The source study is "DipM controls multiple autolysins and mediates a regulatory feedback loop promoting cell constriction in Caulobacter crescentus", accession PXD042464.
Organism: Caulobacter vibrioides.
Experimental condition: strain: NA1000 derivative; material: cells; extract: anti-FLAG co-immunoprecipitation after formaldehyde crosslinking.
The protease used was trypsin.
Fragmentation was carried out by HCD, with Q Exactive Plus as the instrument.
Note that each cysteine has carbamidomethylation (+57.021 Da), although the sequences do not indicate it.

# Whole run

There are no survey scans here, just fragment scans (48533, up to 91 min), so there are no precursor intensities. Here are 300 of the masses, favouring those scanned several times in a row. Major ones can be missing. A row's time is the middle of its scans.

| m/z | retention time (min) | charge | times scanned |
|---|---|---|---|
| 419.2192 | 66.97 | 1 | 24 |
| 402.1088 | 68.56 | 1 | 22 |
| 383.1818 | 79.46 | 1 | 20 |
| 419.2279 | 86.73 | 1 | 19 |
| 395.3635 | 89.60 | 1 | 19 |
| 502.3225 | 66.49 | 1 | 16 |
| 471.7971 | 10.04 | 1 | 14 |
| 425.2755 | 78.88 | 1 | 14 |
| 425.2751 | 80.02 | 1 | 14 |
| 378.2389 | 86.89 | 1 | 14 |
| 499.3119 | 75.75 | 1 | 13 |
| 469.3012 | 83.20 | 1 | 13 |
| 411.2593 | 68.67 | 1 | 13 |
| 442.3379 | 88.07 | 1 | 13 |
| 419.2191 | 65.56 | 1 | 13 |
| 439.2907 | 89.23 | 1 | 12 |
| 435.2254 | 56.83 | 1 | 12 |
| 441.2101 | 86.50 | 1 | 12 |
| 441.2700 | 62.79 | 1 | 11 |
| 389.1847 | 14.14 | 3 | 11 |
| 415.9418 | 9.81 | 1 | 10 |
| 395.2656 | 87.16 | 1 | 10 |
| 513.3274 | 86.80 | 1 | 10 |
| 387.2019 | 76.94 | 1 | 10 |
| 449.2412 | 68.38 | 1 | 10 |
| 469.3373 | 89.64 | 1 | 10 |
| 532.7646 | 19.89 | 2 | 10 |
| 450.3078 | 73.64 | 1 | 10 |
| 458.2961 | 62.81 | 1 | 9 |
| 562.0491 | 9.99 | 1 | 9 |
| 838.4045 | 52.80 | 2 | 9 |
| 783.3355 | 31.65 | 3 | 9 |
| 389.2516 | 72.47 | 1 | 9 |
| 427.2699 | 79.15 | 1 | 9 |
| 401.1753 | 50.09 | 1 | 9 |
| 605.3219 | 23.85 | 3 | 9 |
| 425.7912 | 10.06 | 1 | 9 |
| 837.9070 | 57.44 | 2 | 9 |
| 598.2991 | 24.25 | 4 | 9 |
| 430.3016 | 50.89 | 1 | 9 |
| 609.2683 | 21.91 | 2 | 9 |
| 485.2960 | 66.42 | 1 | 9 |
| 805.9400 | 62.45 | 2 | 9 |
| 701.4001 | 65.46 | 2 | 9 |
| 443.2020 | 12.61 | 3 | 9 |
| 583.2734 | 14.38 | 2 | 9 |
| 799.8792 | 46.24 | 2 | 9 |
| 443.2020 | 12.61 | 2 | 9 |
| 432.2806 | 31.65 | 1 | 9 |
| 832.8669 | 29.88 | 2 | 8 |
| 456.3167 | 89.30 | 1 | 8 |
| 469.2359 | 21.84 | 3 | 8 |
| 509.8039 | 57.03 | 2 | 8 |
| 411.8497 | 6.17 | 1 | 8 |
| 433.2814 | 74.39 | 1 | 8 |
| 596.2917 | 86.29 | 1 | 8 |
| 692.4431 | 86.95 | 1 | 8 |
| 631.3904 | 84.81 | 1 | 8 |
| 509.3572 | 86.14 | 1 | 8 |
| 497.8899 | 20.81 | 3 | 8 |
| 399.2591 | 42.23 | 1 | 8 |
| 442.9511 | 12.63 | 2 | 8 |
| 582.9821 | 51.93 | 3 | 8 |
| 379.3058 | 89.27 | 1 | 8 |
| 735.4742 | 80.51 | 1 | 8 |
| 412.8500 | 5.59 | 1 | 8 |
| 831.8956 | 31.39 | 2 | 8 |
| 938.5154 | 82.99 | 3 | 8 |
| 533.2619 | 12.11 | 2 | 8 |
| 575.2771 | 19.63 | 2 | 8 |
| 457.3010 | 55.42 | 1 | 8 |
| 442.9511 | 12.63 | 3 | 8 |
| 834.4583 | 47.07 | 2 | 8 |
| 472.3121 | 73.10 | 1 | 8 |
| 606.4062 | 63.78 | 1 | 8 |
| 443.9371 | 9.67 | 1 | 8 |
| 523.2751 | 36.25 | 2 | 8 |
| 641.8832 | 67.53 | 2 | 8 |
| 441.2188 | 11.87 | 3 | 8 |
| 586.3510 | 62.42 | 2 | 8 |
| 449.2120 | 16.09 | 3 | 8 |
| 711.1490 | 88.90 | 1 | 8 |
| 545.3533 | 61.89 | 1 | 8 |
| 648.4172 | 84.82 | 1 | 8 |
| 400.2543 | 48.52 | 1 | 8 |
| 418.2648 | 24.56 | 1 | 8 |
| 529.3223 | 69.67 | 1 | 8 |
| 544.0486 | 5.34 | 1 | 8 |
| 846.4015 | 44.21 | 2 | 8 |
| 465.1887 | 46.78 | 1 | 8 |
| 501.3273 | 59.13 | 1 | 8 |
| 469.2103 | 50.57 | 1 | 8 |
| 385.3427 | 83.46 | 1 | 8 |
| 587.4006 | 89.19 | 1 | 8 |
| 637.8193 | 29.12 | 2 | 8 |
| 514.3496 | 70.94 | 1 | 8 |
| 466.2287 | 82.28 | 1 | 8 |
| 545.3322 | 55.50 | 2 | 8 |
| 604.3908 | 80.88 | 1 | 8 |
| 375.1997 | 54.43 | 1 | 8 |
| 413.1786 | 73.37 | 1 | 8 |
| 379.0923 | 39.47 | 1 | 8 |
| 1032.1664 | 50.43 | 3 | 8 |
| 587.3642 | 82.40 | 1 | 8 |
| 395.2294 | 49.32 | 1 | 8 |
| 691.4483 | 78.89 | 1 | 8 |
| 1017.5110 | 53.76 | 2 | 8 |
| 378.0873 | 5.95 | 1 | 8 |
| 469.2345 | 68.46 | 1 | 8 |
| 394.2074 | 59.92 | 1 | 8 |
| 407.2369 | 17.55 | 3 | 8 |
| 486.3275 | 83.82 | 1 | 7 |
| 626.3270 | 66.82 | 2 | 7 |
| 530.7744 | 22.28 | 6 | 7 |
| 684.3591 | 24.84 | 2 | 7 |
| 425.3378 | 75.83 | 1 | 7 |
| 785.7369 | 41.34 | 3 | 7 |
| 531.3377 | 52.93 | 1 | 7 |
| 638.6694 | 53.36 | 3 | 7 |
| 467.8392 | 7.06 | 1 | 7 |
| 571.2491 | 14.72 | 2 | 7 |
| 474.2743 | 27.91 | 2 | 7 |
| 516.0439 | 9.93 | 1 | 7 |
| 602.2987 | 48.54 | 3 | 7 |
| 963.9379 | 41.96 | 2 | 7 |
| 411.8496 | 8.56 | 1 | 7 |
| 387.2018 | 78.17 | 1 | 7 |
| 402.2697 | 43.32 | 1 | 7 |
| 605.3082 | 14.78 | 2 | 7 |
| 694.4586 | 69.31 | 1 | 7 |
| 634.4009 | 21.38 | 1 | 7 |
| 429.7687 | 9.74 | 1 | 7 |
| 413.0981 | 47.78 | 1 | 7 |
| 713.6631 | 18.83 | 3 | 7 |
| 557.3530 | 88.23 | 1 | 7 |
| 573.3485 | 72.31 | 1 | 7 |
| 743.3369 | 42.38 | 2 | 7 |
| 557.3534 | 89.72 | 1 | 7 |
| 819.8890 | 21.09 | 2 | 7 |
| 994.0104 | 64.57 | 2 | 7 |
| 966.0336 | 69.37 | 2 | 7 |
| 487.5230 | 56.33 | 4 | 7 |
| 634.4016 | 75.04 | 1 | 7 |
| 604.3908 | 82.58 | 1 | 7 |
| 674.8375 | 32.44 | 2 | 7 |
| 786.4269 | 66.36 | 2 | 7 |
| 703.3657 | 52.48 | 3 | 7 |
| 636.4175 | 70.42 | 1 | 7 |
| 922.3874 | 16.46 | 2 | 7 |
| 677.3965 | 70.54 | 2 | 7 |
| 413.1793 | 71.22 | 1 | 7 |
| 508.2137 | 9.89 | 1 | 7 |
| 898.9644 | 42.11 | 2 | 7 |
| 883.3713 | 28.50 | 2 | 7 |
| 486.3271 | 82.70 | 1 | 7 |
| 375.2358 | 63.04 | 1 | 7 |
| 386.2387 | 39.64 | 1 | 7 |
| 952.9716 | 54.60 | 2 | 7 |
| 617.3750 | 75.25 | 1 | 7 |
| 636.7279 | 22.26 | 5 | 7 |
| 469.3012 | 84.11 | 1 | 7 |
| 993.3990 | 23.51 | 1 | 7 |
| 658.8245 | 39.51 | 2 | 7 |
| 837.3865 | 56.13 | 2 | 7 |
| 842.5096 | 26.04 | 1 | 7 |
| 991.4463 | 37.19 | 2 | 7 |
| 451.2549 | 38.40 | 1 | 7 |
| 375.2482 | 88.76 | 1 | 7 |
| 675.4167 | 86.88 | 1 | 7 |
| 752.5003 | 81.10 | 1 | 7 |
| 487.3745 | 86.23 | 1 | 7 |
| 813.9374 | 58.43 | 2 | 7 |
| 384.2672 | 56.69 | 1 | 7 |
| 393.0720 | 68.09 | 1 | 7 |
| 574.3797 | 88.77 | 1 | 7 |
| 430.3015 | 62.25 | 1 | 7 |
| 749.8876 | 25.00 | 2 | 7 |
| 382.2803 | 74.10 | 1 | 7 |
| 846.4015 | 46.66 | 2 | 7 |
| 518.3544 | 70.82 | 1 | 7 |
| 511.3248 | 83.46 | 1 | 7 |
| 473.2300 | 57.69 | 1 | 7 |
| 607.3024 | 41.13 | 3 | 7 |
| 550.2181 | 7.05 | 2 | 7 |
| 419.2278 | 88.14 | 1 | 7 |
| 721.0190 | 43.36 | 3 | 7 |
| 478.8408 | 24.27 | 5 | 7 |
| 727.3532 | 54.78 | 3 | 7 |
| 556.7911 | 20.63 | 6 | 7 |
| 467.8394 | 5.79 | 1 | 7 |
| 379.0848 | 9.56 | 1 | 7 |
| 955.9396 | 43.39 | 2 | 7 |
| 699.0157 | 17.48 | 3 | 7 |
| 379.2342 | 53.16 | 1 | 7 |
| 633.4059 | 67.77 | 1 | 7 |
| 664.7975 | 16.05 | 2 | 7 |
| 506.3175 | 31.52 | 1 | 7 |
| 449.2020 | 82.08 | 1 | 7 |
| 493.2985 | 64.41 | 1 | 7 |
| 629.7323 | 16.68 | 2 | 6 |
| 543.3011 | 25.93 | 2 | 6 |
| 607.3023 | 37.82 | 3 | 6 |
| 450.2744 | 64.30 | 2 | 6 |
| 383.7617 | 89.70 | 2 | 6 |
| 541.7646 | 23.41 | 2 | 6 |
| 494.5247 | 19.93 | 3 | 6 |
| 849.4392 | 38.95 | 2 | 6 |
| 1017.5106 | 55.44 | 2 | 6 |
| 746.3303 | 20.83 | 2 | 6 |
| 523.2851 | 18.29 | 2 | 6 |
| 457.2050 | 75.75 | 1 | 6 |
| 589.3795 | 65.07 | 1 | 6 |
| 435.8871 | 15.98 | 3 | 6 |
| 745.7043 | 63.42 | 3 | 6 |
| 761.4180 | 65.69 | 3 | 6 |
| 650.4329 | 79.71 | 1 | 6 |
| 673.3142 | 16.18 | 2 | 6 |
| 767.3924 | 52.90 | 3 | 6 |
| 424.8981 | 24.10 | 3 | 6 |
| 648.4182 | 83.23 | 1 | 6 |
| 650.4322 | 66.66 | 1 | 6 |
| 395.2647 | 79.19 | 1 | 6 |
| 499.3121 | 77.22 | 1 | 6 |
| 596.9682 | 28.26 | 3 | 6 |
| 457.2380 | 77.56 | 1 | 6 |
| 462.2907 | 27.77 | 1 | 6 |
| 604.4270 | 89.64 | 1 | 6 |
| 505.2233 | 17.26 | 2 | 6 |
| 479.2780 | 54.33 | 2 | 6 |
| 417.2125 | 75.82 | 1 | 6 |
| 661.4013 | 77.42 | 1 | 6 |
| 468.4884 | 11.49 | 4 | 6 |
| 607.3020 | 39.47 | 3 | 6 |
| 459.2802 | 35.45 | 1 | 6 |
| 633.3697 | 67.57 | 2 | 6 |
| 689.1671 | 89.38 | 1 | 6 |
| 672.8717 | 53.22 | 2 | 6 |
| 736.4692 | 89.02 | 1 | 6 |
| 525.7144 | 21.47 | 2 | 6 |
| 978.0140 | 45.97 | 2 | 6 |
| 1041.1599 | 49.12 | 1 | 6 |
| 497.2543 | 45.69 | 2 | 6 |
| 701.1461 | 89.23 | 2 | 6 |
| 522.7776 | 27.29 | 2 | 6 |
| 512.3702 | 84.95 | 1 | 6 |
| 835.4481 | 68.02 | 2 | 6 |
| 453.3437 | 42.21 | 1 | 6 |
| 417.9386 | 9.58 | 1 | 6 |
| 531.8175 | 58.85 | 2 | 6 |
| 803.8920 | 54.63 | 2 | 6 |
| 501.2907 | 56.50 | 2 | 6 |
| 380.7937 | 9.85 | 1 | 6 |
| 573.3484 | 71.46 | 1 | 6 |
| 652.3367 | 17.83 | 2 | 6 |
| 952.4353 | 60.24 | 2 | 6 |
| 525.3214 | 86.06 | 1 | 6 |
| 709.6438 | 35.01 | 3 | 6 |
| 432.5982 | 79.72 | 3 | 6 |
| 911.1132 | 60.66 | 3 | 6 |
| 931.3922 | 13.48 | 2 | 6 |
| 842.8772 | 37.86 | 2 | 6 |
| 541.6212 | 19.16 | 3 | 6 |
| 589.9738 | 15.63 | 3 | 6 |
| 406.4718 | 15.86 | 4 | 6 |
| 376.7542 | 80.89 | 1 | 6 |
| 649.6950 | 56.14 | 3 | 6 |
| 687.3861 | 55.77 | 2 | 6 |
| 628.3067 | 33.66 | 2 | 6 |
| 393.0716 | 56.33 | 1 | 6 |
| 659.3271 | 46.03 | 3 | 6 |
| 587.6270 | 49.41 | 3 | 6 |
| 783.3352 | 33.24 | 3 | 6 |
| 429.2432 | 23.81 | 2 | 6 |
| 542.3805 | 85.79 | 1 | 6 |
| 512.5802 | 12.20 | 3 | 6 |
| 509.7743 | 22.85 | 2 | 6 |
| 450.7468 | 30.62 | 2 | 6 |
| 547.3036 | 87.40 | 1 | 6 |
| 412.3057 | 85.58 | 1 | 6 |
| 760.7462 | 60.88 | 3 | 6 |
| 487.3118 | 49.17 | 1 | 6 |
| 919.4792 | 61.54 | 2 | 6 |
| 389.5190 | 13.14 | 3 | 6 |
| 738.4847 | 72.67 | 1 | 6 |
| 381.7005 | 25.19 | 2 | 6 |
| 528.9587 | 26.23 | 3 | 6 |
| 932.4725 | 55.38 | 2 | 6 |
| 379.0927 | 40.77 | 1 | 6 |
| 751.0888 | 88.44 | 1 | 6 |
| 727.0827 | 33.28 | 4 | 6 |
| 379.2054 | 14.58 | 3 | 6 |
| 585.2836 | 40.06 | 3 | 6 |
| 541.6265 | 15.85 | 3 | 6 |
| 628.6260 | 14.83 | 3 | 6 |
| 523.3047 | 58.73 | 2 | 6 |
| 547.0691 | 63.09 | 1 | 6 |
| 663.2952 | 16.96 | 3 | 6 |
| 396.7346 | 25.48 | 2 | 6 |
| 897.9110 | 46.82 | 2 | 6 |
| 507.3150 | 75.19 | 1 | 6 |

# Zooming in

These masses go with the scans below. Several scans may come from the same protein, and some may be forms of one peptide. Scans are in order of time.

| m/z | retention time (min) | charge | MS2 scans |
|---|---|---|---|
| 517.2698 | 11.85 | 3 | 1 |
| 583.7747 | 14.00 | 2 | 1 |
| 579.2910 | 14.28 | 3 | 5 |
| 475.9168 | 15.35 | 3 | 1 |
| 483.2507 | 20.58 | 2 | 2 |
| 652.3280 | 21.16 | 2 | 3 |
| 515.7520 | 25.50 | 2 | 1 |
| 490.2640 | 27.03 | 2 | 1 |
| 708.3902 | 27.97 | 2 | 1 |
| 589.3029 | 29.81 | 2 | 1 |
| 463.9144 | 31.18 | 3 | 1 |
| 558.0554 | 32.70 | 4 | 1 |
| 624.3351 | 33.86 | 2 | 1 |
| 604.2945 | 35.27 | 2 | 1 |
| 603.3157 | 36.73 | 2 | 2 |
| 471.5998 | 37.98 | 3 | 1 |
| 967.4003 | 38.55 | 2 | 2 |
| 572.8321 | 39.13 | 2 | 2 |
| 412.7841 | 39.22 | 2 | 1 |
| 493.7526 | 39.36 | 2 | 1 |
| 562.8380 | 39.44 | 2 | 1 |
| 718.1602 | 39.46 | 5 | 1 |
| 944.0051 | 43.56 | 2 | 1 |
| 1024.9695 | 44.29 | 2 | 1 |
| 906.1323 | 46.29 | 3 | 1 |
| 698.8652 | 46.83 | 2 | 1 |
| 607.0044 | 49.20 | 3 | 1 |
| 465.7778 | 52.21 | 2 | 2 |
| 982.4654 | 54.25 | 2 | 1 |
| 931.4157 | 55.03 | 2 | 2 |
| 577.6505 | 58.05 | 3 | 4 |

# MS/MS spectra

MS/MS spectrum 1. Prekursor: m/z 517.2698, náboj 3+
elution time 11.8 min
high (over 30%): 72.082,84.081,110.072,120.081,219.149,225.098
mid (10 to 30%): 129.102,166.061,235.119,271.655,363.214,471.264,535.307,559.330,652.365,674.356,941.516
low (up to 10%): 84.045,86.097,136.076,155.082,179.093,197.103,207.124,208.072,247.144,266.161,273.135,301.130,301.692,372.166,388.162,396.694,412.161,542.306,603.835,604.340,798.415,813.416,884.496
Call: none found

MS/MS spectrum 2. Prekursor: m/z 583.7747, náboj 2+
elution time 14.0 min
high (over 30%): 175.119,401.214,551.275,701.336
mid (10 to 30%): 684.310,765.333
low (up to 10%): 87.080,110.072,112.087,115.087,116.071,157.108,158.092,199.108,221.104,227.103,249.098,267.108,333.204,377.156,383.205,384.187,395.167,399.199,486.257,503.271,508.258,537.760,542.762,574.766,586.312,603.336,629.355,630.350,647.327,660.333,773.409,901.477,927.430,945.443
Call: no reliable match

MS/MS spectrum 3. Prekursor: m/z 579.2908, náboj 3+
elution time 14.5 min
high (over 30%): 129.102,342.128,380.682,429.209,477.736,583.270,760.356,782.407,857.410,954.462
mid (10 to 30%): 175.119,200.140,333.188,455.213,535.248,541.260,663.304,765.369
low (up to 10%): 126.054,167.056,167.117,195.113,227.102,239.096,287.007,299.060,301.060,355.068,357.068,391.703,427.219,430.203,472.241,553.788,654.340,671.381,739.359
Call: AKPEDIQPPPQSDSAR (0.99)
Explained peaks:
| m/z | ion |
|---|---|
| 175.119 | y1 +R |
| 333.188 | y3 +SA |
| 535.248 | y5 +SD |
| 663.304 | y6 +Q |
| 760.356 | y7 +P |
| 380.682 | y7++ |
| 857.410 | y8 +P |
| 429.209 | y8++ |
| 954.462 | y9 +P |
| 477.736 | y9++ |
| 200.140 | b2 +AK |
| 541.260 | b5 +PED |
| 654.340 | b6 +I |
| 782.407 | b7 +Q |
| 391.703 | b7++ |
| 430.203 | y4-H2O |
| 765.369 | b7-NH3 |
| 167.117 | internal PP-CO |
| 195.113 | internal PP |
| 227.102 | internal PE |
| 342.128 | internal PED |
| 455.213 | internal PEDI |
| 583.270 | internal PEDIQ |

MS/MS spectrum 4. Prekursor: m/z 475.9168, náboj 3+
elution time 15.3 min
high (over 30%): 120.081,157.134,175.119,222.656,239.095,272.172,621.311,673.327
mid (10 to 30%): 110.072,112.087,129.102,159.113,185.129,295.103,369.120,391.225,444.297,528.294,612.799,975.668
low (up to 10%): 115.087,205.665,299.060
Call: ALGTCGHVADLRR (0.90)
Explained peaks:
| m/z | ion |
|---|---|
| 175.119 | y1 +R |
| 222.656 | y3++ +LR |
| 621.311 | y11++ |
| 185.129 | b2 +AL |
| 612.799 | y11-NH3++ |
| 157.134 | a2 |
| 110.072 | imm H |
| 112.087 | imm R-NH3 |

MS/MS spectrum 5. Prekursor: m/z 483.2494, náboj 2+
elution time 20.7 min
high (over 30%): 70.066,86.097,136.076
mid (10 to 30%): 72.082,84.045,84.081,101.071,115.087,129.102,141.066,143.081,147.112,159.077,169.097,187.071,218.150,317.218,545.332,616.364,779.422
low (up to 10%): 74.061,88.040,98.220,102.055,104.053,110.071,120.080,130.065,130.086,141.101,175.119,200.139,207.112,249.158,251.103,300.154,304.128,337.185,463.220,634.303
Call: ADYAEVVAK (0.99)
Explained peaks:
| m/z | ion |
|---|---|
| 147.112 | y1 +K |
| 218.150 | y2 +A |
| 317.218 | y3 +V |
| 545.332 | y5 +EV |
| 616.364 | y6 +A |
| 779.422 | y7 +Y |
| 187.071 | b2 +AD |
| 129.102 | y1-H2O |
| 130.086 | y1-NH3 |
| 200.139 | y2-H2O |
| 159.077 | a2 |
| 300.154 | internal AEV |
| 463.220 | internal YAEV |
| 72.082 | imm V |
| 84.045 | imm E-H2O |
| 84.081 | imm K-NH3 |
| 88.040 | imm D |
| 102.055 | imm E |
| 136.076 | imm Y |

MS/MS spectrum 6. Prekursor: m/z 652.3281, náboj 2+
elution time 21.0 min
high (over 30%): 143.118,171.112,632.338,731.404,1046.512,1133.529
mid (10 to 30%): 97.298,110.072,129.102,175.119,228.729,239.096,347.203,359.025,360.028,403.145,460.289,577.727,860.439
Call: VASGEEVGDITAR (0.99)
Explained peaks:
| m/z | ion |
|---|---|
| 175.119 | y1 +R |
| 347.203 | y3 +TA |
| 460.289 | y4 +I |
| 632.338 | y6 +GD |
| 731.404 | y7 +V |
| 860.439 | y8 +E |
| 1046.512 | y10 +GE |
| 1133.529 | y11 +S |
| 171.112 | b2 +VA |
| 143.118 | a2 |
| 403.145 | internal SGEE |

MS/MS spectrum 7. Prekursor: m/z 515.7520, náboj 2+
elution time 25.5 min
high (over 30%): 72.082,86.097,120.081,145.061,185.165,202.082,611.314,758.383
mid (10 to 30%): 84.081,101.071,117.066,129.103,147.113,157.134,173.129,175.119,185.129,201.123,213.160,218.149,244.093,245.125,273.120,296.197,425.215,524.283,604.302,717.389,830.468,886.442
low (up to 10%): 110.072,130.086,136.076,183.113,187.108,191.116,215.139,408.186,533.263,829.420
Call: SGGAFSVSYR (0.99)
Explained peaks:
| m/z | ion |
|---|---|
| 175.119 | y1 +R |
| 425.215 | y3 +SY |
| 524.283 | y4 +V |
| 611.314 | y5 +S |
| 758.383 | y6 +F |
| 829.420 | y7 +A |
| 886.442 | y8 +G |
| 145.061 | b2 +SG |
| 202.082 | b3 +G |
| 273.120 | b4 +A |
| 408.186 | y3-NH3 |
| 117.066 | a2 |
| 245.125 | a4 |
| 187.108 | internal SV |
| 72.082 | imm V |
| 120.081 | imm F |
| 136.076 | imm Y |

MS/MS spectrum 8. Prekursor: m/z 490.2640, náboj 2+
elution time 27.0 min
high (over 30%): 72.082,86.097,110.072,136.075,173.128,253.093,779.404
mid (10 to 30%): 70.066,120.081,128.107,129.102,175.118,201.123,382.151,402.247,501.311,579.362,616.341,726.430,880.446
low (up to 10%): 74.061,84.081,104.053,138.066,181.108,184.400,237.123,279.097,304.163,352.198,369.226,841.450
Call: VTYDVGLGR (0.99)
Explained peaks:
| m/z | ion |
|---|---|
| 175.118 | y1 +R |
| 402.247 | y4 +GLG |
| 501.311 | y5 +V |
| 616.341 | y6 +D |
| 779.404 | y7 +Y |
| 880.446 | y8 +T |
| 201.123 | b2 +VT |
| 173.128 | a2 |
| 279.097 | internal YD |
| 72.082 | imm V |
| 74.061 | imm T |
| 86.097 | imm L/I |
| 136.075 | imm Y |
Likely co-fragmented peptide: HDFPLPPR/2 at m/z 489.76, with b2 253.093, y3 369.226, y5 579.362, y6 726.430, y7 841.450

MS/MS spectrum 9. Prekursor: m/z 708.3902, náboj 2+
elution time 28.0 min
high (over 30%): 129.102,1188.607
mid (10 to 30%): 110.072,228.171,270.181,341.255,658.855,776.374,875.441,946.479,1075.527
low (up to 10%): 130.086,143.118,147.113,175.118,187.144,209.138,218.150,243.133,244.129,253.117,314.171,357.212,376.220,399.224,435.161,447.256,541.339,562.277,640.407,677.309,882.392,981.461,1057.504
Call: VKLEAVVDDASAAK (0.99)
Explained peaks:
| m/z | ion |
|---|---|
| 147.113 | y1 +K |
| 218.150 | y2 +A |
| 376.220 | y4 +SA |
| 447.256 | y5 +A |
| 562.277 | y6 +D |
| 677.309 | y7 +D |
| 776.374 | y8 +V |
| 875.441 | y9 +V |
| 946.479 | y10 +A |
| 1075.527 | y11 +E |
| 1188.607 | y12 +L |
| 658.855 | y13++ +K |
| 228.171 | b2 +VK |
| 341.255 | b3 +L |
| 541.339 | b5 +EA |
| 640.407 | b6 +V |
| 129.102 | y1-H2O |
| 130.086 | y1-NH3 |
| 1057.504 | y11-H2O |
| 243.133 | internal LE |
| 270.181 | internal AVV |
| 314.171 | internal LEA |
| 399.224 | internal EAVV |

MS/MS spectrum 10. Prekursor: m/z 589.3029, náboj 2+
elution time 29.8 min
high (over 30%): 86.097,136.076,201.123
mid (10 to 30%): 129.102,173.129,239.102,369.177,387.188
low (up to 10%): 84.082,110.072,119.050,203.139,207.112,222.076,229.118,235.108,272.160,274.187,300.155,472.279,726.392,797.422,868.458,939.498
Call: no reliable match

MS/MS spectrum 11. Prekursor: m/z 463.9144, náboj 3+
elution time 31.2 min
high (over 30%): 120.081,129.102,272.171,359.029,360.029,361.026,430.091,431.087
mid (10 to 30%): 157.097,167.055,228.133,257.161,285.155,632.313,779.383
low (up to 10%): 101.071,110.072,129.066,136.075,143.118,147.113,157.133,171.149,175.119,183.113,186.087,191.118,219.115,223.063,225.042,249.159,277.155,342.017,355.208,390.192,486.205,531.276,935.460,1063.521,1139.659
Call: AGVVGAGVFGGYHAK (0.99)
Explained peaks:
| m/z | ion |
|---|---|
| 147.113 | y1 +K |
| 355.208 | y3 +HA |
| 632.313 | y6 +GGY |
| 779.383 | y7 +F |
| 390.192 | y7++ |
| 935.460 | y9 +GV |
| 1063.521 | y11 +GA |
| 129.066 | b2 +AG |
| 228.133 | b3 +V |
| 129.102 | y1-H2O |
| 101.071 | a2 |
| 186.087 | internal GAG |
| 285.155 | internal VGAG |
| 110.072 | imm H |
| 120.081 | imm F |
| 136.075 | imm Y |

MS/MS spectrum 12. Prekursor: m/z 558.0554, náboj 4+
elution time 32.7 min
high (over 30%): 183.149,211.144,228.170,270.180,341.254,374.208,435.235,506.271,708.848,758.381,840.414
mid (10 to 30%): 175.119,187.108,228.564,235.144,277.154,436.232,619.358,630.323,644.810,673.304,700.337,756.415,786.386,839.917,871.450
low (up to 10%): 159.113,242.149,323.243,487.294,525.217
Call: VKIPIYVQSSKDDHIAPYR (0.99)
Explained peaks:
| m/z | ion |
|---|---|
| 175.119 | y1 +R |
| 435.235 | y3 +PY |
| 506.271 | y4 +A |
| 619.358 | y5 +I |
| 756.415 | y6 +H |
| 871.450 | y7 +D |
| 644.810 | y11++ |
| 708.848 | y12++ +Q |
| 758.381 | y13++ +V |
| 839.917 | y14++ +Y |
| 630.323 | y16+++ +PI |
| 228.170 | b2 +VK |
| 341.254 | b3 +I |
| 700.337 | y12-NH3++ |
| 211.144 | b2-NH3 |
| 323.243 | b3-H2O |
| 277.154 | internal IY |
| 374.208 | internal PIY |
| 487.294 | internal IPIY |

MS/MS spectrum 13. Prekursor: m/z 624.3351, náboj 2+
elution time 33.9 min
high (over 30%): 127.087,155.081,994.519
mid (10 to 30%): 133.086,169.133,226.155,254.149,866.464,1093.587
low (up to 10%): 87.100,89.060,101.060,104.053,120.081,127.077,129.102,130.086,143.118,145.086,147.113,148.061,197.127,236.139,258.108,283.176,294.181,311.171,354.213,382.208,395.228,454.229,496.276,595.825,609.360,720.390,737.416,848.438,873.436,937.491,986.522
Call: GPVGAEQLTTFK (0.99)
Explained peaks:
| m/z | ion |
|---|---|
| 147.113 | y1 +K |
| 294.181 | y2 +F |
| 395.228 | y3 +T |
| 496.276 | y4 +T |
| 609.360 | y5 +L |
| 737.416 | y6 +Q |
| 866.464 | y7 +E |
| 937.491 | y8 +A |
| 994.519 | y9 +G |
| 1093.587 | y10 +V |
| 595.825 | y11++ +P |
| 155.081 | b2 +GP |
| 254.149 | b3 +V |
| 311.171 | b4 +G |
| 382.208 | b5 +A |
| 129.102 | y1-H2O |
| 130.086 | y1-NH3 |
| 720.390 | y6-NH3 |
| 236.139 | b3-H2O |
| 127.087 | a2 |
| 226.155 | a3 |
| 283.176 | a4 |
| 354.213 | a5 |
| 169.133 | internal PV-CO |
| 197.127 | internal PV |
| 258.108 | internal EQ |
| 454.229 | internal PVGAE |
| 120.081 | imm F |

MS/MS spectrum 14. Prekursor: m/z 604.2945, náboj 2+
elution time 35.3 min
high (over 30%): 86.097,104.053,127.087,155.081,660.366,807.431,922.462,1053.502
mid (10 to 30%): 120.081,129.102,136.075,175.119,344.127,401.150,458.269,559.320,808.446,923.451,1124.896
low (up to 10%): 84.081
Call: GPMDFTTPVSR (0.99)
Explained peaks:
| m/z | ion |
|---|---|
| 175.119 | y1 +R |
| 458.269 | y4 +PVS |
| 559.320 | y5 +T |
| 660.366 | y6 +T |
| 807.431 | y7 +F |
| 922.462 | y8 +D |
| 1053.502 | y9 +M |
| 155.081 | b2 +GP |
| 401.150 | b4 +MD |
| 127.087 | a2 |
| 344.127 | internal PMD |
| 104.053 | imm M |
| 120.081 | imm F |

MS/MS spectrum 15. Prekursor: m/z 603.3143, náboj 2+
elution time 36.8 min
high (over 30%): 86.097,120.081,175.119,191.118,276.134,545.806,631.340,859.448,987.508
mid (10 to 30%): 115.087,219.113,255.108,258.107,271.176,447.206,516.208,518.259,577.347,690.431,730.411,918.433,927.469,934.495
Call: AFGAEVIVEDR (0.99)
Explained peaks:
| m/z | ion |
|---|---|
| 175.119 | y1 +R |
| 518.259 | y4 +VED |
| 631.340 | y5 +I |
| 730.411 | y6 +V |
| 859.448 | y7 +E |
| 987.508 | y9 +GA |
| 219.113 | b2 +AF |
| 276.134 | b3 +G |
| 191.118 | a2 |
| 258.107 | internal GAE |
| 86.097 | imm L/I |
| 120.081 | imm F |
Likely co-fragmented peptide: DREDLAFALR/2 at m/z 603.32, with b4 516.208, y5 577.347, y6 690.431, b8 918.433, y8 934.495

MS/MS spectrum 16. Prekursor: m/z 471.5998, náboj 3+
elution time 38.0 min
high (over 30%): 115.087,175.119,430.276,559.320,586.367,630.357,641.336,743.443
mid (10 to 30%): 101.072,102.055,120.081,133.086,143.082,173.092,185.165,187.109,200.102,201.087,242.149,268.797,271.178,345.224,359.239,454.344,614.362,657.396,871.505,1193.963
Call: AAVTAQGAIAEAALR (0.99)
Explained peaks:
| m/z | ion |
|---|---|
| 175.119 | y1 +R |
| 359.239 | y3 +AL |
| 430.276 | y4 +A |
| 559.320 | y5 +E |
| 630.357 | y6 +A |
| 743.443 | y7 +I |
| 871.505 | y9 +GA |
| 143.082 | b2 +AA |
| 242.149 | b3 +V |
| 271.178 | y2-NH3 |
| 115.087 | a2 |
| 173.092 | internal TA |
| 200.102 | internal AQ |
| 201.087 | internal AE |
| 101.072 | imm Q |
| 102.055 | imm E |

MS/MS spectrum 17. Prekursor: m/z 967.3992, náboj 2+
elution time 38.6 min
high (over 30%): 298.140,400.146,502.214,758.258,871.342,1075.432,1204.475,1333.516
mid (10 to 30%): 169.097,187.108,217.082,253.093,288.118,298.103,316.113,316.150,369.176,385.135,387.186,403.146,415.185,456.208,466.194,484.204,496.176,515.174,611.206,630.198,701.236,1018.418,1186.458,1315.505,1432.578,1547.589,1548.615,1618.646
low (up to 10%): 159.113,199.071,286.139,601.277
Call: no confident match

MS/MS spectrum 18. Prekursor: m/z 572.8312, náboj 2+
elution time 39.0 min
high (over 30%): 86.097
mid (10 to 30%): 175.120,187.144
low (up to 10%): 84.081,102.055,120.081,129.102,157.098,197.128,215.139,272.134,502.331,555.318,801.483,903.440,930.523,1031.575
Call: ITEAEVTLLR (0.99)
Explained peaks:
| m/z | ion |
|---|---|
| 175.120 | y1 +R |
| 502.331 | y4 +TLL |
| 801.483 | y7 +AEV |
| 930.523 | y8 +E |
| 1031.575 | y9 +T |
| 215.139 | b2 +IT |
| 197.128 | b2-H2O |
| 187.144 | a2 |
| 86.097 | imm L/I |
| 102.055 | imm E |

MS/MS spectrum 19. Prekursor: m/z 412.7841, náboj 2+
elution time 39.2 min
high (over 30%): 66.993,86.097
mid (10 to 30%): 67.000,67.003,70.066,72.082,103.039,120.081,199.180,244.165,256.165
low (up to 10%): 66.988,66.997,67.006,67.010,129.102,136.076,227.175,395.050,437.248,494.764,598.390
Call: LLGVVVPK (0.90)
Explained peaks:
| m/z | ion |
|---|---|
| 244.165 | y2 +PK |
| 598.390 | y6 |
| 227.175 | b2 +LL |
| 129.102 | y1-H2O |
| 199.180 | a2 |
| 256.165 | internal GVV |
| 70.066 | imm P |
| 72.082 | imm V |
| 86.097 | imm L/I |

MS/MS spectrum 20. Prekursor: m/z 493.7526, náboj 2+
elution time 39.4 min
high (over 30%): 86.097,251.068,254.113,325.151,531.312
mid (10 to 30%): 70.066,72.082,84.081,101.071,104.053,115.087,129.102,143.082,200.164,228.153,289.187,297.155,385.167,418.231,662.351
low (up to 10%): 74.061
Call: (-17.03)-QAAAMLEAAK (0.99)
Explained peaks:
| m/z | ion |
|---|---|
| 289.187 | y3 +AAK |
| 418.231 | y4 +E |
| 531.312 | y5 +L |
| 662.351 | y6 +M |
| 254.113 | b3 +(-17.03)-QAA |
| 325.151 | b4 +A |
| 129.102 | y1-H2O |
| 297.155 | a4 |
| 115.087 | internal AA-CO |
| 143.082 | internal AA |
| 84.081 | imm K-NH3 |
| 86.097 | imm L/I |
| 101.071 | imm Q |
| 104.053 | imm M |

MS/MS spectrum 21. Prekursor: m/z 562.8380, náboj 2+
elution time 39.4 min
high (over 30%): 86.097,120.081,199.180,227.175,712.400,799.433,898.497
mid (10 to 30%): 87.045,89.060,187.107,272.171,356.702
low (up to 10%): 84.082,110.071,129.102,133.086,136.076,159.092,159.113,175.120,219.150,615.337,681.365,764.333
Call: LLVSPTLEPR (0.99)
Explained peaks:
| m/z | ion |
|---|---|
| 175.120 | y1 +R |
| 272.171 | y2 +P |
| 615.337 | y5 +TLE |
| 712.400 | y6 +P |
| 356.702 | y6++ |
| 799.433 | y7 +S |
| 898.497 | y8 +V |
| 227.175 | b2 +LL |
| 199.180 | a2 |
| 159.113 | internal VS-CO |
| 187.107 | internal VS |
| 86.097 | imm L/I |

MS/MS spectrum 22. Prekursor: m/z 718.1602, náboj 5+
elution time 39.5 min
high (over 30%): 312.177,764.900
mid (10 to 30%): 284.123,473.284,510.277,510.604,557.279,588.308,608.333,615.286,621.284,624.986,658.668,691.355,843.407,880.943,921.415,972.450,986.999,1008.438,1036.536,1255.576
Call: ACGVQVVEEPEGFIVTGTGQPPKGGATVVTHGDHR (0.90)
Explained peaks:
| m/z | ion |
|---|---|
| 312.177 | y2 +HR |
| 621.284 | y5 +HGD |
| 764.900 | y15++ |
| 510.277 | y15+++ |
| 986.999 | y20++ |
| 1036.536 | y21++ +V |
| 691.355 | y21+++ |
| 615.286 | b6 |
| 843.407 | b8 +VE |
| 972.450 | b9 +E |
| 1255.576 | b12 +PEG |
| 284.123 | internal PEG |

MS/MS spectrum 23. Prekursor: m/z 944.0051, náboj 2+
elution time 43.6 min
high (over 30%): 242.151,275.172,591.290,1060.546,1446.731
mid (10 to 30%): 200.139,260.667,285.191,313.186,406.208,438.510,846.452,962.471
Call: LAGAKGDTLVDAAIGQMGAK (0.90)
Explained peaks:
| m/z | ion |
|---|---|
| 275.172 | y3 +GAK |
| 406.208 | y4 +M |
| 591.290 | y6 +GQ |
| 846.452 | y9 +AAI |
| 1060.546 | y11 +VD |
| 1446.731 | y15 |
| 242.151 | b3 +LAG |
| 313.186 | b4 +A |
| 200.139 | y2-H2O |
| 285.191 | a4 |

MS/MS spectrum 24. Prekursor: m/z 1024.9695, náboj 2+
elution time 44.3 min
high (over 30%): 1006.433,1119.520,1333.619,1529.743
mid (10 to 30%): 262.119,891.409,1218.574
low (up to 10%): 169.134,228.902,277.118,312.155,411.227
Call: GGFEEPVDVIDCGNAGTGVR (0.90)
Explained peaks:
| m/z | ion |
|---|---|
| 891.409 | y9 |
| 1006.433 | y10 +D |
| 1119.520 | y11 +I |
| 1218.574 | y12 +V |
| 1333.619 | y13 +D |
| 1529.743 | y15 +PV |
| 262.119 | b3 +GGF |
| 277.118 | internal FE |
| 312.155 | internal PVD |

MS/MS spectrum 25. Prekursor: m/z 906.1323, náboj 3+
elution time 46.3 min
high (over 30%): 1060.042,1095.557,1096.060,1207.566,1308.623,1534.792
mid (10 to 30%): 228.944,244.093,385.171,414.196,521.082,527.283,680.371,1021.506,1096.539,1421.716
Call: LADQVAPSEASILITGESGSGKEVMAR (0.90)
Explained peaks:
| m/z | ion |
|---|---|
| 1021.506 | y10 |
| 1207.566 | y12 +GE |
| 1308.623 | y13 +T |
| 1421.716 | y14 +I |
| 1534.792 | y15 +L |
| 1060.042 | y21++ |
| 1095.557 | y22++ +A |
| 527.283 | b5 |
| 244.093 | internal DQ |
| 385.171 | internal APSE |
| 414.196 | internal ADQV |
| 1096.060 | y22++ 13C |

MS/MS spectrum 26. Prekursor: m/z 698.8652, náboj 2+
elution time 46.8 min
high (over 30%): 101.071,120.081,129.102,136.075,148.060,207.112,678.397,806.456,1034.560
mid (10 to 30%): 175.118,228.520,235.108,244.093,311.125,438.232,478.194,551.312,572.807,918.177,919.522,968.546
Call: SFQDIQGYVALR (0.99)
Explained peaks:
| m/z | ion |
|---|---|
| 175.118 | y1 +R |
| 678.397 | y6 |
| 806.456 | y7 +Q |
| 919.522 | y8 +I |
| 1034.560 | y9 +D |
| 235.108 | b2 +SF |
| 478.194 | b4 +QD |
| 572.807 | y10-H2O++ |
| 207.112 | a2 |
| 244.093 | internal QD |
| 101.071 | imm Q |
| 120.081 | imm F |
| 136.075 | imm Y |

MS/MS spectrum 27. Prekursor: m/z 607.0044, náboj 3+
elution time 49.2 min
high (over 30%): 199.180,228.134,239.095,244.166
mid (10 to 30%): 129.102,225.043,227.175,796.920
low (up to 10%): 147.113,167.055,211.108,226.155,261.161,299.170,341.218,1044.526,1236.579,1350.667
Call: LILGQLHAGDDEISLPK (0.90)
Explained peaks:
| m/z | ion |
|---|---|
| 147.113 | y1 +K |
| 244.166 | y2 +P |
| 1044.526 | y10 |
| 796.920 | y15++ |
| 227.175 | b2 +LI |
| 129.102 | y1-H2O |
| 226.155 | y2-H2O |
| 199.180 | a2 |
| 299.170 | internal LGQ |

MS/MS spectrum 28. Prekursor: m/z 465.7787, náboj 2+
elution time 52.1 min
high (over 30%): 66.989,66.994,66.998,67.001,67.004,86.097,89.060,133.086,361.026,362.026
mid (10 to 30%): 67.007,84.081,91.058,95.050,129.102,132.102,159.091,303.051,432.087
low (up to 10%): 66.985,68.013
Call: KGDRVVTR (0.60)
Explained peaks:
| m/z | ion |
|---|---|
| 84.081 | imm K-NH3 |

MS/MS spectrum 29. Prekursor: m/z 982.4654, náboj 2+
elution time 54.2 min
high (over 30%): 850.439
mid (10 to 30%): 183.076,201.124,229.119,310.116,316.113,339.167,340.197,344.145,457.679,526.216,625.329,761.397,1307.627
Call: EADLDLDADGVPQLGDHLA (0.90)
Explained peaks:
| m/z | ion |
|---|---|
| 340.197 | y3 +HLA |
| 625.329 | y6 +LGD |
| 850.439 | y8 +PQ |
| 1307.627 | y13 |
| 316.113 | b3 +EAD |
| 183.076 | b2-H2O |
| 526.216 | b5-H2O |
| 201.124 | internal DL-CO |
| 229.119 | internal DL |
| 310.116 | internal GDH |
| 344.145 | internal DLD |

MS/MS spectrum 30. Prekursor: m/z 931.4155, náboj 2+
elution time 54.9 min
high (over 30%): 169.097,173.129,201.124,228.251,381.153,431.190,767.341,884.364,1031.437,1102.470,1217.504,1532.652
Call: SLEPAFDAFSEAYDSGR (0.90)
Explained peaks:
| m/z | ion |
|---|---|
| 884.364 | y8 |
| 1031.437 | y9 +F |
| 1102.470 | y10 +A |
| 1217.504 | y11 +D |
| 1532.652 | y14 +PAF |
| 201.124 | b2 +SL |
| 173.129 | a2 |
| 169.097 | internal PA |
| 431.190 | internal PAFD |

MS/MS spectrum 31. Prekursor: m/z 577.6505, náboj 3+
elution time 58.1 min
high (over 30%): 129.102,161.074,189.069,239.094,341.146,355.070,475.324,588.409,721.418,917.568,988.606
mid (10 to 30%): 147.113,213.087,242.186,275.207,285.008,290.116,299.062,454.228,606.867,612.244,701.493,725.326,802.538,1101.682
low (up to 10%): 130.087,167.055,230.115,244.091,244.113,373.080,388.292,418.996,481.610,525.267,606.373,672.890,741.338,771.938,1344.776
Call: GMTPDQLADTLISLKK (0.99)
Explained peaks:
| m/z | ion |
|---|---|
| 147.113 | y1 +K |
| 275.207 | y2 +K |
| 388.292 | y3 +L |
| 475.324 | y4 +S |
| 588.409 | y5 +I |
| 701.493 | y6 +L |
| 802.538 | y7 +T |
| 917.568 | y8 +D |
| 988.606 | y9 +A |
| 1101.682 | y10 +L |
| 1344.776 | y12 +DQ |
| 672.890 | y12++ |
| 721.418 | y13++ +P |
| 771.938 | y14++ +T |
| 189.069 | b2 +GM |
| 290.116 | b3 +T |
| 129.102 | y1-H2O |
| 130.087 | y1-NH3 |
| 606.373 | y11-H2O++ |
| 606.867 | y11-NH3++ |
| 612.244 | b6-H2O |
| 725.326 | b7-H2O |
| 161.074 | a2 |
| 213.087 | internal PD |
| 242.186 | internal LK |
| 244.091 | internal DQ |
| 341.146 | internal PDQ |
| 454.228 | internal PDQL |
| 525.267 | internal PDQLA |

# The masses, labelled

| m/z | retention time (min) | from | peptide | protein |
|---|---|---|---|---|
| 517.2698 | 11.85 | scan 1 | unknown | - |
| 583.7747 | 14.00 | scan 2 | unknown | - |
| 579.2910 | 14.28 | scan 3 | AKPEDIQPPPQSDSAR | Poly(3-hydroxyalkanoate) polymerase (A0A0H3C9D4) |
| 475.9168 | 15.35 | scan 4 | ALGTCGHVADLRR | truB |
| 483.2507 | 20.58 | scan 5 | ADYAEVVAK | trpE |
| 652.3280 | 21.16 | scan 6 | VASGEEVGDITAR | aroA |
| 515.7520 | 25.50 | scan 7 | SGGAFSVSYR | ABC transporter ATP-binding protein (A0A0H3C4N4) |
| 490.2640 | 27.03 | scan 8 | VTYDVGLGR | Uncharacterized protein (A0A0H3CAU9) |
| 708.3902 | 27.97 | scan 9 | VKLEAVVDDASAAK | glnK |
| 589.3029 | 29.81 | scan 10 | unknown | - |
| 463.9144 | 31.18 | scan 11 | AGVVGAGVFGGYHAK | MviM-like NAD-dependent oxidoreductase (A0A0H3CB32) |
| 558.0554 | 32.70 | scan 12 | VKIPIYVQSSKDDHIAPYR | Poly(3-hydroxyalkanoate) polymerase (A0A0H3C9D4) |
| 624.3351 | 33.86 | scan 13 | GPVGAEQLTTFK | proA |
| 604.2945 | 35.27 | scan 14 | GPMDFTTPVSR | trpE |
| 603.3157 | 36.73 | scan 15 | AFGAEVIVEDR | aroA |
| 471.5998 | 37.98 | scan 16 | AAVTAQGAIAEAALR | Poly(3-hydroxyalkanoate) polymerase (A0A0H3C9D4) |
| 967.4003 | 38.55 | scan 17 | unknown | - |
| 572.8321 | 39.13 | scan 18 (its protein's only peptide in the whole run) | ITEAEVTLLR | Two-component response regulator petR (A0A0H3CC56) (rests on one peptide) |
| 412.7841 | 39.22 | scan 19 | LLGVVVPK | PurR-family transcriptional regulator (A0A0H3C549) |
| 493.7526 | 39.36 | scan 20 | (-17.03)-QAAAMLEAAK | atpF |
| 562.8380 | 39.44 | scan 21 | LLVSPTLEPR | LexA-related transcriptional repressor (A0A0H3C567) |
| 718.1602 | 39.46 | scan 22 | ACGVQVVEEPEGFIVTGTGQPPKGGATVVTHGDHR | aroA |
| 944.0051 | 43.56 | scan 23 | LAGAKGDTLVDAAIGQMGAK | atpF |
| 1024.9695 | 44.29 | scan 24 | GGFEEPVDVIDCGNAGTGVR | aroA |
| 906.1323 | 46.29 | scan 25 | LADQVAPSEASILITGESGSGKEVMAR | flbD |
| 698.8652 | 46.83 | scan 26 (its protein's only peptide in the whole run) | SFQDIQGYVALR | mmpA (rests on one peptide) |
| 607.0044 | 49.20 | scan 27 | LILGQLHAGDDEISLPK | ABC transporter ATP-binding protein (A0A0H3C913) |
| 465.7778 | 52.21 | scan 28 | KGDRVVTR (uncertain) | LexA-related transcriptional repressor (A0A0H3C567), if the peptide is right |
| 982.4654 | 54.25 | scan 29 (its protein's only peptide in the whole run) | EADLDLDADGVPQLGDHLA | Conserved hypothetical cytosolic protein (A0A0H3C640) (rests on one peptide) |
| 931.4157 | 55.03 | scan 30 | SLEPAFDAFSEAYDSGR | trpE |
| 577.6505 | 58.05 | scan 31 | GMTPDQLADTLISLKK | rpmC |

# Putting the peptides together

- Scans 3, 12 and 16: 3 peptides of Poly(3-hydroxyalkanoate) polymerase (CCNA_01444, A0A0H3C9D4). These scans cover residues 42-57, 97-111 and 550-568 of its 672 residues.
- Scans 5, 14 and 30: 3 peptides of Anthranilate synthase component 1 (trpE, A0A0H3C9J6). These scans cover residues 2-18 and 218-237 of its 513 residues.
- Scans 6, 15, 22 and 24: 4 peptides of 3-phosphoshikimate 1-carboxyvinyltransferase (aroA, B8H6A8). These scans cover residues 80-99, 203-213, 292-304 and 364-398 of its 443 residues.
- Scans 20 and 23: 2 peptides of ATP synthase subunit b (atpF, Q9AB66). These scans cover residues 79-88 and 148-167 of its 169 residues.